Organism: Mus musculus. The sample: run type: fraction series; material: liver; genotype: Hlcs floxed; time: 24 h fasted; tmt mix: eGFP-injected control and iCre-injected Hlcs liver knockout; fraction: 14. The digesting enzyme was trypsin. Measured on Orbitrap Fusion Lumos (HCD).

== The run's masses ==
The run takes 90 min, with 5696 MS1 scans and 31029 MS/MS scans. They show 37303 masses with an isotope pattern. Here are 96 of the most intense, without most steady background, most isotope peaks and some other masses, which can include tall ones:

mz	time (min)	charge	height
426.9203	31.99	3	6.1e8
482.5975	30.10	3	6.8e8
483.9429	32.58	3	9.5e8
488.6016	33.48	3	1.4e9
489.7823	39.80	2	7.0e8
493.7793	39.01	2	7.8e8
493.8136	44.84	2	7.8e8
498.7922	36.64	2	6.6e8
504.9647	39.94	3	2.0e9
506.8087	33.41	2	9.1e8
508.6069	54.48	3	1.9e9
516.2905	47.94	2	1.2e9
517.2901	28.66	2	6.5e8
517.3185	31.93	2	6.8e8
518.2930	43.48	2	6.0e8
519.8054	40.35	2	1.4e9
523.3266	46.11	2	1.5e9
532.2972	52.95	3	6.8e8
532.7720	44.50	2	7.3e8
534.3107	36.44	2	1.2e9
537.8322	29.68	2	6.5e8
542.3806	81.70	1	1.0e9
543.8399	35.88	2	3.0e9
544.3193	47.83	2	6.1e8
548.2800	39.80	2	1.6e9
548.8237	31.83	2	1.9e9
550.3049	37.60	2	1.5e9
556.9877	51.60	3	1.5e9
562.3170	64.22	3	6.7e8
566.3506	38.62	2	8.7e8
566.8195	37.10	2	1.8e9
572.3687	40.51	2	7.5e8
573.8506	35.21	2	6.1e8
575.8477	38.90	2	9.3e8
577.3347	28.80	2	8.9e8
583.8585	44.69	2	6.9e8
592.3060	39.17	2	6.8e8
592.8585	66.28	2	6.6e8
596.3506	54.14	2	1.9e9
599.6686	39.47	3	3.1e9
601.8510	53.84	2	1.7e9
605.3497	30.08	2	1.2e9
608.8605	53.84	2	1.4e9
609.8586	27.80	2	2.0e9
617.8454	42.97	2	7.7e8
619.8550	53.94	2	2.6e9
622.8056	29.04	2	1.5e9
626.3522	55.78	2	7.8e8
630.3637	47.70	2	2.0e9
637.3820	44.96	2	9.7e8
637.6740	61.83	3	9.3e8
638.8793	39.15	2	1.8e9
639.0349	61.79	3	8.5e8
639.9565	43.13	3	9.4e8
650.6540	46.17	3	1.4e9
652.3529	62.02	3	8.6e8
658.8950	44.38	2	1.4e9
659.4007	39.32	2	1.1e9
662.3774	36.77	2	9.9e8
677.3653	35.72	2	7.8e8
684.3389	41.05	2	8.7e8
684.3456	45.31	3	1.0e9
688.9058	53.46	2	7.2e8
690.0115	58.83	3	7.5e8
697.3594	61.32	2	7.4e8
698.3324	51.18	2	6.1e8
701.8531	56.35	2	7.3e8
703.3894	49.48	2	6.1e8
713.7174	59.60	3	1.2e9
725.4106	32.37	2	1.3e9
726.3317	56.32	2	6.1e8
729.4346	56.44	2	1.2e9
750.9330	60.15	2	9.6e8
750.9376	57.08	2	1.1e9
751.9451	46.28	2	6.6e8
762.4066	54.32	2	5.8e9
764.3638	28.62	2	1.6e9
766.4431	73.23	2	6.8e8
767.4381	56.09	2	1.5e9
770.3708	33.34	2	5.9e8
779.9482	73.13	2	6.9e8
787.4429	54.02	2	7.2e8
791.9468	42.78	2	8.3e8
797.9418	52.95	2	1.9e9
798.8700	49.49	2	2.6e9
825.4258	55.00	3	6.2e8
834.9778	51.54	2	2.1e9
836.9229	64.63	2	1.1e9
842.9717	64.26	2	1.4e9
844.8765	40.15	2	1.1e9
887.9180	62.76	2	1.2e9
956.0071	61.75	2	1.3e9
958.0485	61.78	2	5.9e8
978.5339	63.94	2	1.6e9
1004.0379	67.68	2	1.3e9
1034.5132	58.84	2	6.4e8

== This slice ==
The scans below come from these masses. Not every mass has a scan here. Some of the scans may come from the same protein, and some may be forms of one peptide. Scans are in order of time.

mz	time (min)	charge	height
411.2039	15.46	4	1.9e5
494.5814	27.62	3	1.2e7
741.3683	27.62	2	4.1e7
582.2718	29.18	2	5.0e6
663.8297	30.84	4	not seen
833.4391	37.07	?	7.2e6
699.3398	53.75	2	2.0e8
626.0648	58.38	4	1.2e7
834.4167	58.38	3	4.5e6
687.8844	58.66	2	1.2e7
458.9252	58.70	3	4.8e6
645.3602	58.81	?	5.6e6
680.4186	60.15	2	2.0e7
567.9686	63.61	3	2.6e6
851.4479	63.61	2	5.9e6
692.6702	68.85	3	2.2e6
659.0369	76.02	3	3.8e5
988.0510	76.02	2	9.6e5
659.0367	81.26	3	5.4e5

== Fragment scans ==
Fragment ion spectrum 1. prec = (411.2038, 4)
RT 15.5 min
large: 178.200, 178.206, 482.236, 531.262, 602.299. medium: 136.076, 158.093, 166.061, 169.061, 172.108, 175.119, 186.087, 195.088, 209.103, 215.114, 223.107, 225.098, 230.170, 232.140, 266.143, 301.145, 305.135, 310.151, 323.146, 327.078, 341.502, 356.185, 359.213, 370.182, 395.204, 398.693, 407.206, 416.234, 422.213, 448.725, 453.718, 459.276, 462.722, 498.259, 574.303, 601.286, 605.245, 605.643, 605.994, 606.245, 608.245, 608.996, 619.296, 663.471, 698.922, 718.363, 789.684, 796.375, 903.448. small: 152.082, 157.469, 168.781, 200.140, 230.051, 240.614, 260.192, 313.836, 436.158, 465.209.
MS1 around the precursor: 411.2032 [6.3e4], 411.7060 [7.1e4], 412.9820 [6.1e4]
Marked peaks: y1 +R (175.12), y2 +G (232.14), y3 +Y (395.20), y4 +S (482.24), y5 +H (619.30), y5++ (310.15), y6 +V (718.36), y8 +GQ (903.45), b1 +[TMT6plex]-E (359.21), b2 +G (416.23), b3 +D (531.26), b4 +A (602.30), b5++ +H (370.18), b6 +G (796.38), b6++ (398.69), b7++ +Q (462.72), y1-NH3 (158.09), y2-NH3 (215.11), y4-NH3 (465.21), y5-H2O (601.29), y5-H2O++ (301.15), b7-H2O++ (453.72), a4 (574.30), GQ internal (186.09), HG internal (195.09), AH internal (209.10), HS internal (225.10), HGQ internal (323.15), HGQV internal (422.21), imm Y (136.08), tag ion (230.17)
Assignment: [TMT6plex]-EGDAHGQVHSYGR
ID confidence: 0.99
Competing matches: -

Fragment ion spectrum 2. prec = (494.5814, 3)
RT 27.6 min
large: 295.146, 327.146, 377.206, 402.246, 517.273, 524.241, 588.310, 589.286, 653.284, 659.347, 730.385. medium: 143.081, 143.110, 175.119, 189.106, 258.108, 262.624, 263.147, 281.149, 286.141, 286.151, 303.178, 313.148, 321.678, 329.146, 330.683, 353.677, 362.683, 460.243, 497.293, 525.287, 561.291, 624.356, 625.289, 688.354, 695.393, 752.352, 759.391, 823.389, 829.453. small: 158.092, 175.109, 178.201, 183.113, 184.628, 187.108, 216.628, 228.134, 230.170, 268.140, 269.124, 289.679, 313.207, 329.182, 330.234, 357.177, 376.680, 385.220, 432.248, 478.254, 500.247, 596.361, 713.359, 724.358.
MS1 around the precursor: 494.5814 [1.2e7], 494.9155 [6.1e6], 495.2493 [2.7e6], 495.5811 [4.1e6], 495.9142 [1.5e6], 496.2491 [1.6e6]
Marked peaks: y1 +R (175.12), y2 +Q (303.18), y3 +V (402.25), y4 +D (517.27), y5 +A (588.31), y6 +A (659.35), y7 +A (730.39), y8 +V (829.45), b1 +[TMT6plex]-M[Oxidation] (377.21), b2 +M[Oxidation] (524.24), b3 +E (653.28), b4 +V (752.35), b5 +A (823.39), y1-NH3 (158.09), y2-NH3 (286.15), y3-NH3 (385.22), y4-NH3 (500.25), y7-NH3 (713.36), b2-CH4SO (460.24), b3-CH4SO (589.29), b4-CH4SO (688.35), b5-CH4SO (759.39), a3 (625.29), a4 (724.36), AA internal (143.08), VQ internal (228.13), AAD internal (258.11), ADV internal (286.14), AAAD internal (329.15), AADV internal (357.18), tag ion (230.17)
Assignment: [TMT6plex]-M[Oxidation]M[Oxidation]EVAAADVQR
ID confidence: 0.99
Competing matches: -

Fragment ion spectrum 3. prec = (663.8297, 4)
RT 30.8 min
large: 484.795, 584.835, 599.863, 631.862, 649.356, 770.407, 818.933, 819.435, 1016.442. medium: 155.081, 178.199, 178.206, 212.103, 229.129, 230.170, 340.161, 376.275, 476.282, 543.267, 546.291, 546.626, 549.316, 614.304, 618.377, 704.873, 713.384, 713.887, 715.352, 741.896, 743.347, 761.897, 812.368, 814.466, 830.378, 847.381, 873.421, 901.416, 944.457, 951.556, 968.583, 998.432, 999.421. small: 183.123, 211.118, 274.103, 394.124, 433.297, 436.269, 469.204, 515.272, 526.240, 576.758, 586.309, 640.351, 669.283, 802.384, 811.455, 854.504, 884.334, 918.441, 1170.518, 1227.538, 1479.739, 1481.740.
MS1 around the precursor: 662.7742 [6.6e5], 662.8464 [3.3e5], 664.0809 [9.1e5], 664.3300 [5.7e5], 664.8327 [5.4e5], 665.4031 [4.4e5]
Marked peaks: y1 +K[TMT6plex] (376.28), y2 +G (433.30), y4 +GQ (618.38), y6++ +PR (436.27), y7 +P (968.58), y7++ (484.80), y8++ +E (549.32), y9++ +A (584.84), y10++ +E (649.36), y11++ +Q (713.38), y12++ +G (741.90), y13++ +G (770.41), y14++ +P (818.93), y14+++ (546.29), b4 (543.27), b5 +A (614.30), b6 +E (743.35), b7 +S (830.38), b8 +A (901.42), b9 +D (1016.44), b11 +PG (1170.52), b12 +G (1227.54), y6-NH3 (854.50), y7-NH3 (951.56), y7-NH3++ (476.28), y10-H2O++ (640.35), y11-NH3++ (704.87), y13-NH3++ (761.90), b2-NH3 (211.12), b4-NH3 (526.24), b7-H2O (812.37), b9-H2O (998.43), b9-NH3 (999.42), b11-H2O++ (576.76), a4 (515.27), a5 (586.31), a6 (715.35), a7 (802.38), a8 (873.42), PG internal (155.08), PGG internal (212.10), SAD internal (274.10), PGGQ internal (340.16), PGGQE internal (469.20), tag ion (230.17), y14+++ iso1 (546.63), y11++ iso1 (713.89), y14++ iso1 (819.44)
Assignment: RAWEAESADPGGQEAEPPRGQGK[TMT6plex]
ID confidence: 0.99
Competing matches: -

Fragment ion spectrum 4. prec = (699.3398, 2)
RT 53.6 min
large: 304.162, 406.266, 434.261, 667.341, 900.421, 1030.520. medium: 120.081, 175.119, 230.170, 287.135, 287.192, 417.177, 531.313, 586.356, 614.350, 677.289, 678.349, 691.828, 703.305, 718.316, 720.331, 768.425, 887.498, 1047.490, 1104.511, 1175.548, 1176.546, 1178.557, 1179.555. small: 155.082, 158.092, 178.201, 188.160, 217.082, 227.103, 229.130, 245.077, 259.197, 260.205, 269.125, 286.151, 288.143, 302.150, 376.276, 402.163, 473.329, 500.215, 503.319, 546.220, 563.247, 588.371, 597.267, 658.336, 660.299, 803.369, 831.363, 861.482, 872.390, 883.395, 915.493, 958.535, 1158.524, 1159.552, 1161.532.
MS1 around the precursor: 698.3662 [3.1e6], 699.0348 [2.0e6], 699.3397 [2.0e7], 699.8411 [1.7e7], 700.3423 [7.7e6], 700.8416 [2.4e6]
Marked peaks: y1 +R (175.12), y2 +E (304.16), y6 (720.33), b1 +[TMT6plex]-G (287.19), b2 +F (434.26), b3 +P (531.31), b4 +M[Oxidation] (678.35), y1-NH3 (158.09), y2-H2O (286.15), y2-NH3 (287.14), y3-NH3 (402.16), y6-NH3 (703.31), y7-CH4SO (803.37), y8-CH4SO (900.42), y9-CH4SO (1047.49), b4-CH4SO (614.35), b6-CH4SO (768.43), b7-CH4SO (915.49), b8-CH4SO (1030.52), a1 (259.20), a2 (406.27), a3 (503.32), prec-CH4SO++ (667.34), PGF internal (302.15), PGFD internal (417.18), PGFDE internal (546.22), imm F (120.08), tag ion (230.17)
Assignment: [TMT6plex]-GFPM[Oxidation]PGFDER
ID confidence: 0.99
Competing matches: -

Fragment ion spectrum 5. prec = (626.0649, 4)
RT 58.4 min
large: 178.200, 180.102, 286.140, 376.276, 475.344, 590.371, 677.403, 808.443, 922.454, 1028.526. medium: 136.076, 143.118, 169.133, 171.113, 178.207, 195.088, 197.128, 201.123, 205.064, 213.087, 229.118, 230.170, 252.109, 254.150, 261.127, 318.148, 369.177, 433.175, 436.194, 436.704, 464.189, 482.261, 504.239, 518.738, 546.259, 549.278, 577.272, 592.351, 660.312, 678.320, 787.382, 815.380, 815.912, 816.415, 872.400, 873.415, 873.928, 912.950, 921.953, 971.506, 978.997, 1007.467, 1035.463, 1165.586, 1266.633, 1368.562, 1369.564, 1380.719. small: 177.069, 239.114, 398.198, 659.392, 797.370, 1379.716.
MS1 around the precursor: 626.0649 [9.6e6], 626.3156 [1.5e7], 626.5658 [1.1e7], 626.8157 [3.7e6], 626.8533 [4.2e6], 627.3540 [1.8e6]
Marked peaks: y1 +K[TMT6plex] (376.28), y2 +V (475.34), y3 +D (590.37), y4 +S (677.40), y5 +M (808.44), y6 +Y (971.51), y7 +G (1028.53), y8 +H (1165.59), y9 +T (1266.63), y10 +L (1379.72), y13++ +GGH (815.91), y15++ +PD (921.95), b2 +IM[Oxidation] (261.13), b3 +G (318.15), b5 +LD (546.26), y4-H2O (659.39), y15-H2O++ (912.95), b2-CH4SO (197.13), b3-CH4SO (254.15), b5-CH4SO (482.26), GL-CO internal (143.12), GL internal (171.11), M[Oxidation]G-CO internal (177.07), GH internal (195.09), LD-CO internal (201.12), M[Oxidation]G internal (205.06), PD internal (213.09), LD internal (229.12), TH internal (239.11), GGH internal (252.11), GLD internal (286.14), M[Oxidation]GLD internal (433.18), PDGGH internal (464.19), PDGGHL internal (577.27), imm Y (136.08), tag ion (230.17), y10 iso1 (1380.72)
Assignment: IM[Oxidation]GLDLPDGGHLTHGYMSDVK[TMT6plex]
ID confidence: 0.99
Competing matches: -

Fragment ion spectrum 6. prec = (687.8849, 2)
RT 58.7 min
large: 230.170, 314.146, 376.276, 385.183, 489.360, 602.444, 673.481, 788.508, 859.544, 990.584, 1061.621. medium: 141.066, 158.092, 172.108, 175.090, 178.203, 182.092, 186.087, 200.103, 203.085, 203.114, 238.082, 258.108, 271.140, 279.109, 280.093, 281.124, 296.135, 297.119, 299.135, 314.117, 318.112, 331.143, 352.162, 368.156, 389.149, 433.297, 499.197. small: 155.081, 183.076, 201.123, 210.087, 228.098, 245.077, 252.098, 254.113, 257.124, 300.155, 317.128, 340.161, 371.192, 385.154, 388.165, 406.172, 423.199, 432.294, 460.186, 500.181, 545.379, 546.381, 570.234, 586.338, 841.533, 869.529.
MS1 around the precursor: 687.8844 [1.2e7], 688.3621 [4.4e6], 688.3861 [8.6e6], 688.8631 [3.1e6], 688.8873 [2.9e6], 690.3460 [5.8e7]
Marked peaks: y1 +K[TMT6plex] (376.28), y2 +L (489.36), y3 +L (602.44), y4 +A (673.48), y5 +D (788.51), y6 +A (859.54), y7 +M (990.58), y8 +A (1061.62), b2 +NA (186.09), b3 +Q (314.15), b4 +A (385.18), y6-H2O (841.53), y9-H2O++ (586.34), b3-H2O (296.14), b3-NH3 (297.12), b4-NH3 (368.16), b5-NH3 (499.20), b6-NH3 (570.23), a2 (158.09), AQ-CO internal (172.11), AM-CO internal (175.09), AQ internal (200.10), AM internal (203.09), ADA internal (258.11), AQA internal (271.14), DAL internal (300.16), MAD internal (318.11), QAM internal (331.14), ADAL internal (371.19), AMAD internal (389.15), tag ion (230.17)
Assignment: NAQAMADALLK[TMT6plex]
ID confidence: 0.99
Competing matches: -

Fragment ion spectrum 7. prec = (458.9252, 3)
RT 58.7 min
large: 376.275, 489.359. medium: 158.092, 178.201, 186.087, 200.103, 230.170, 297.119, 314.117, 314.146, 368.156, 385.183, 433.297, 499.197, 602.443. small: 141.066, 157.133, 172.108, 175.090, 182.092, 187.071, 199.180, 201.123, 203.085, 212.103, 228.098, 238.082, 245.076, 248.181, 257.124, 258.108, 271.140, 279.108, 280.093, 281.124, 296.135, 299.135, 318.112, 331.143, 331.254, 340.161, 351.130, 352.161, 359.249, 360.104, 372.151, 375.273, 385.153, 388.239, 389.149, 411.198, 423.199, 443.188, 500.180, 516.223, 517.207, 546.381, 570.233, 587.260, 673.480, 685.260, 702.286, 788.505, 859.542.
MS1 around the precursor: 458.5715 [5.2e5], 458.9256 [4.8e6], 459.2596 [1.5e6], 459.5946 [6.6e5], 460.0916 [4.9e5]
The same neutral mass as scan 6, at another charge and at about the same time. Shared peaks include that scan's b3, b4, y1, y2, y3, y4, y5 and y6.
Marked peaks: y1 +K[TMT6plex] (376.28), y2 +L (489.36), y3 +L (602.44), y4 +A (673.48), y5 +D (788.51), y6 +A (859.54), b2 +NA (186.09), b3 +Q (314.15), b4 +A (385.18), b5 +M (516.22), b6 +A (587.26), b7 +D (702.29), y1-NH3 (359.25), b3-H2O (296.14), b3-NH3 (297.12), b4-NH3 (368.16), b5-NH3 (499.20), b6-NH3 (570.23), b7-NH3 (685.26), a2 (158.09), AQ-CO internal (172.11), AM-CO internal (175.09), AD internal (187.07), AQ internal (200.10), AM internal (203.09), ADA internal (258.11), AQA internal (271.14), MAD internal (318.11), QAM internal (331.14), AMAD internal (389.15), tag ion (230.17)
Assignment: NAQAMADALLK[TMT6plex]
ID confidence: 0.99
Competing matches: -

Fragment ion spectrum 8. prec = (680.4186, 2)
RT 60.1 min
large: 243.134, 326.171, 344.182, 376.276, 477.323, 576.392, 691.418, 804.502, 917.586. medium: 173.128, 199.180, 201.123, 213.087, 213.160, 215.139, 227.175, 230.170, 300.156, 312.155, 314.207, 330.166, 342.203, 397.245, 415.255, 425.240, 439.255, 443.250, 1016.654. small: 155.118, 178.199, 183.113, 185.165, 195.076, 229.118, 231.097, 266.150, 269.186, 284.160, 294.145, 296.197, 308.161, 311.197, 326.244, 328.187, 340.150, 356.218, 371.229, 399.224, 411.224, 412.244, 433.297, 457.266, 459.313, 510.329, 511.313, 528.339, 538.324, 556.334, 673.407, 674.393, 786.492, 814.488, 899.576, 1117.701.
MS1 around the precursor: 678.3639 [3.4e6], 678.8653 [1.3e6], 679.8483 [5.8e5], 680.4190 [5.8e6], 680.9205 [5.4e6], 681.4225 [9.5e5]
Marked peaks: y1 +K[TMT6plex] (376.28), y2 +T (477.32), y3 +V (576.39), y4 +D (691.42), y5 +L (804.50), y6 +I (917.59), y7 +V (1016.65), y8 +T (1117.70), b2 +LE (243.13), b3 +T (344.18), b4 +V (443.25), b5 +I (556.33), y2-H2O (459.31), y4-H2O (673.41), y4-NH3 (674.39), y5-H2O (786.49), y6-H2O (899.58), b3-H2O (326.17), b4-H2O (425.24), b5-H2O (538.32), a2 (215.14), a4 (415.26), a5 (528.34), TV-CO internal (173.13), TV-H2O internal (183.11), VI-CO internal (185.17), IL-CO internal (199.18), TV internal (201.12), ET-H2O internal (213.09), VI internal (213.16), IL internal (227.18), LD internal (229.12), ET internal (231.10), TVI-H2O internal (296.20), ETV-H2O internal (312.16), TVI internal (314.21), VIL internal (326.24), LDV internal (328.19), ETV internal (330.17), ILD internal (342.20), tag ion (230.17)
Assignment: LETVILDVTK[TMT6plex]
ID confidence: 0.99
Competing matches: -

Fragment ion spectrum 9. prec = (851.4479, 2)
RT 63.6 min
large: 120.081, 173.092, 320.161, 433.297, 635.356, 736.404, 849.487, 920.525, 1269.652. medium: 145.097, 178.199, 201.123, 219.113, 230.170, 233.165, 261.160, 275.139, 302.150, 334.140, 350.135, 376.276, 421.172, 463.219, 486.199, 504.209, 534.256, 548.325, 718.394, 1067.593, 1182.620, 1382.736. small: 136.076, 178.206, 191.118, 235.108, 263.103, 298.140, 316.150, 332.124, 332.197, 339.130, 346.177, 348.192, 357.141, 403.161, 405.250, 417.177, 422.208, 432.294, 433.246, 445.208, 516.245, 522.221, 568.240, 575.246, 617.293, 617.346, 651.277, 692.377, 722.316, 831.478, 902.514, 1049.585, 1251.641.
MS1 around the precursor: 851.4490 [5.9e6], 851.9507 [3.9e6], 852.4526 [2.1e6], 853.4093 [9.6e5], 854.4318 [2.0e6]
Marked peaks: y1 +K[TMT6plex] (376.28), y2 +G (433.30), y3 +D (548.33), y4 +S (635.36), y5 +T (736.40), y6 +I (849.49), y7 +A (920.53), y8 +F (1067.59), y9 +D (1182.62), y10 +S (1269.65), y11 +I (1382.74), b2 +TA (173.09), b3 +F (320.16), b4 +I (433.25), y4-H2O (617.35), y5-H2O (718.39), y6-H2O (831.48), y7-H2O (902.51), y8-H2O (1049.59), y10-H2O (1251.64), b3-H2O (302.15), b6-H2O (617.29), a2 (145.10), a4 (405.25), AF-CO internal (191.12), IS internal (201.12), AF internal (219.11), FI-CO internal (233.17), DF-CO internal (235.11), FI internal (261.16), DF internal (263.10), ISD-H2O internal (298.14), ISD internal (316.15), SDF-H2O internal (332.12), AFI internal (332.20), DFA internal (334.14), FIS internal (348.19), SDF internal (350.14), SDFA internal (421.17), FISD internal (463.22), imm F (120.08), tag ion (230.17)
Assignment: TAFISDFAITSDGK[TMT6plex]
ID confidence: 0.99
Competing matches: -

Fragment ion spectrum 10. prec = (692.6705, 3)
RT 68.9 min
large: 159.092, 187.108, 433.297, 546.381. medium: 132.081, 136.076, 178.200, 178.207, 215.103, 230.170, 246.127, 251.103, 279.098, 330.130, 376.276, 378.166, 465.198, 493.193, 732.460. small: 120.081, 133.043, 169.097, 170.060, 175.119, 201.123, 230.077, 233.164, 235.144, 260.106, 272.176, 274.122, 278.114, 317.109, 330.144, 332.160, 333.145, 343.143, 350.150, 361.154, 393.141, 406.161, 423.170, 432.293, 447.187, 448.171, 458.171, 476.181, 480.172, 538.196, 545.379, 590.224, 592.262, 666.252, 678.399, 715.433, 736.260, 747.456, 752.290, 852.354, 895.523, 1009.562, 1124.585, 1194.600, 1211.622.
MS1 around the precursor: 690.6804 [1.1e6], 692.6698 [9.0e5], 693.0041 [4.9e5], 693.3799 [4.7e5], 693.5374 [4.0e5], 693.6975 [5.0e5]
Marked peaks: y1 +K[TMT6plex] (376.28), y2 +G (433.30), y3 +L (546.38), y4 +W (732.46), y5 +Y (895.52), y6 +N (1009.56), y7 +D (1124.59), y8 +S (1211.62), b2 +DV (215.10), b3 +D (330.13), b4 +Y (493.19), b5 +V (592.26), b6 +C[Carbamidomethyl] (752.29), y4-NH3 (715.43), y8-NH3 (1194.60), a2 (187.11), a4 (465.20), IS internal (201.12), DN internal (230.08), C[Carbamidomethyl]I-CO internal (246.13), DY-CO internal (251.10), VC[Carbamidomethyl] internal (260.11), C[Carbamidomethyl]I internal (274.12), NY internal (278.11), DY internal (279.10), SDN internal (317.11), C[Carbamidomethyl]IS-H2O internal (343.14), YW internal (350.15), C[Carbamidomethyl]IS internal (361.15), VDY internal (378.17), DNY internal (393.14), YVC[Carbamidomethyl] internal (423.17), C[Carbamidomethyl]ISD internal (476.18), SDNY internal (480.17), DYVC[Carbamidomethyl] internal (538.20), imm C(cam) (133.04), imm Y (136.08), imm W (159.09), tag ion (230.17)
Assignment: DVDYVC[Carbamidomethyl]ISDNYWLGK[TMT6plex]
ID confidence: 0.99
Competing matches: -

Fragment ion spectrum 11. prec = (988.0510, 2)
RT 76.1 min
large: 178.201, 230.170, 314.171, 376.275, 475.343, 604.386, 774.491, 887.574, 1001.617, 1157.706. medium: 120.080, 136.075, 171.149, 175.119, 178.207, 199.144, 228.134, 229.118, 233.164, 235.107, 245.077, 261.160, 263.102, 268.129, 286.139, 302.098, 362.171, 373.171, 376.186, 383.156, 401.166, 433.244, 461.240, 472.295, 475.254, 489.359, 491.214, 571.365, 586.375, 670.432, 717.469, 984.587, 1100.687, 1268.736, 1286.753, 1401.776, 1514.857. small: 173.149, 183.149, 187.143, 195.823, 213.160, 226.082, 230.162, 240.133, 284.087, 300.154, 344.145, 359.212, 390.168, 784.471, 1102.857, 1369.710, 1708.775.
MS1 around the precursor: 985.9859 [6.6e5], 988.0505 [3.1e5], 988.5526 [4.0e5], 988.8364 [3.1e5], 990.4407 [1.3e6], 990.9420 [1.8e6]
Marked peaks: y1 +K[TMT6plex] (376.28), y2 +V (475.34), y3 +E (604.39), y4 +L (717.47), y5 +G (774.49), y6 +I (887.57), y7 +N (1001.62), y8 +V (1100.69), y9 +G (1157.71), y10 +E (1286.75), y11 +D (1401.78), y12 +I (1514.86), b2 +VV (199.14), b3 +D (314.17), b4 +F (461.24), y3-H2O (586.38), y7-NH3 (984.59), y10-H2O (1268.74), a2 (171.15), a4 (433.24), NI internal (228.13), ID internal (229.12), FI-CO internal (233.16), DF-CO internal (235.11), DE internal (245.08), FI internal (261.16), DF internal (263.10), EGV-H2O internal (268.13), DEG-H2O internal (284.09), EGV internal (286.14), GLE internal (300.15), DEG internal (302.10), VDF internal (362.17), DFI internal (376.19), DEGV internal (401.17), VDFI internal (475.25), DFID internal (491.21), imm F (120.08), tag ion (230.17)
Assignment: VVDFIDEGVNIGLEVK[TMT6plex]
ID confidence: 0.99
Competing matches: -

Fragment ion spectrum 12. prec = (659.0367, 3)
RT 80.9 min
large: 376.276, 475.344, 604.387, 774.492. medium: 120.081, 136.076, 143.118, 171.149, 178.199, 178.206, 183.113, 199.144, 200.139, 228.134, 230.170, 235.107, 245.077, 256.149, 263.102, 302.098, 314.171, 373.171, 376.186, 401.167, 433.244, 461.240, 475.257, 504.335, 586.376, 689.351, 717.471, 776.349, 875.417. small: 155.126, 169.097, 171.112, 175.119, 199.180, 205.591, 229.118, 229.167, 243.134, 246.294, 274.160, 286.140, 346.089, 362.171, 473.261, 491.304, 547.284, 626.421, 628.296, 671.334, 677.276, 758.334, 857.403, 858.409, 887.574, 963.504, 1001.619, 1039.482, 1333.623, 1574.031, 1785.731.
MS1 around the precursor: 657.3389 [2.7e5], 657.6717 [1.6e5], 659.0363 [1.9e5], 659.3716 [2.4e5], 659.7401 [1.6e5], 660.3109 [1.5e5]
Same neutral mass as scan 11, at another charge, but 5 min later. Recurring here: scan 11's b4, y1, y2, y3, y4, y5, y6 and y7.
Marked peaks: y1 +K[TMT6plex] (376.28), y2 +V (475.34), y3 +E (604.39), y4 +L (717.47), y5 +G (774.49), y6 +I (887.57), y7 +N (1001.62), b2 +VV (199.14), b3 +D (314.17), b4 +F (461.24), b6 +ID (689.35), b8 +EG (875.42), y3-H2O (586.38), b6-H2O (671.33), b8-H2O (857.40), a2 (171.15), a4 (433.24), IG-CO internal (143.12), IG internal (171.11), NI-CO internal (200.14), NI internal (228.13), ID internal (229.12), DF-CO internal (235.11), LE internal (243.13), DE internal (245.08), DF internal (263.10), EGV internal (286.14), DEG internal (302.10), VDF internal (362.17), DFI internal (376.19), DEGV internal (401.17), VDFI internal (475.26), imm F (120.08), tag ion (230.17), b8-H2O iso1 (858.41)
Assignment: VVDFIDEGVNIGLEVK[TMT6plex]
ID confidence: 0.99
Competing matches: -

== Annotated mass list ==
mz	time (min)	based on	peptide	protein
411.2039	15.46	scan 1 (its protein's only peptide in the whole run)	[TMT6plex]-EGDAHGQVHSYGR	Pex1 (rests on one peptide)
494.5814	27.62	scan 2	[TMT6plex]-M[Oxidation]M[Oxidation]EVAAADVQR	Cndp2
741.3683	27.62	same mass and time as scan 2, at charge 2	[TMT6plex]-M[Oxidation]M[Oxidation]EVAAADVQR	Cndp2
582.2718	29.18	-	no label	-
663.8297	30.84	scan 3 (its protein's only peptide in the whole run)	RAWEAESADPGGQEAEPPRGQGK[TMT6plex]	Plin5 (rests on one peptide)
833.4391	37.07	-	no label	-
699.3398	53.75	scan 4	[TMT6plex]-GFPM[Oxidation]PGFDER	Shmt2
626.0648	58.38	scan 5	IM[Oxidation]GLDLPDGGHLTHGYMSDVK[TMT6plex]	Shmt2
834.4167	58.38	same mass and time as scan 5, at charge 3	IM[Oxidation]GLDLPDGGHLTHGYMSDVK[TMT6plex]	Shmt2
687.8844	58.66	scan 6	NAQAMADALLK[TMT6plex]	Shmt2
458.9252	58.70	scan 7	NAQAMADALLK[TMT6plex]	Shmt2
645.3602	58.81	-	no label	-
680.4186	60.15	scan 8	LETVILDVTK[TMT6plex]	Rdh7 (or a close relative)
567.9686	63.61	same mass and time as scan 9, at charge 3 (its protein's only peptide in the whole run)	TAFISDFAITSDGK[TMT6plex]	Itih1 (rests on one peptide)
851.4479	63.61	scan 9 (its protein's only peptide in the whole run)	TAFISDFAITSDGK[TMT6plex]	Itih1 (rests on one peptide)
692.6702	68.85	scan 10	DVDYVC[Carbamidomethyl]ISDNYWLGK[TMT6plex]	Cndp2
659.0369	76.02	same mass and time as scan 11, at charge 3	VVDFIDEGVNIGLEVK[TMT6plex]	Shmt2
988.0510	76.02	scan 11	VVDFIDEGVNIGLEVK[TMT6plex]	Shmt2
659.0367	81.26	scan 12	VVDFIDEGVNIGLEVK[TMT6plex]	Shmt2

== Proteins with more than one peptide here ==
- Scans 2 and 10: 2 peptides of Cytosolic non-specific dipeptidase (Cndp2, Q9D1A2). These scans cover residues 44-54 and 187-201 of its 475 residues.
- Scans 4, 5, 6, 7, 11 and 12: 4 peptides of Serine hydroxymethyltransferase, mitochondrial (Shmt2, Q9CZN7). These scans cover residues 161-181, 357-367, 444-459 and 495-504 of its 504 residues.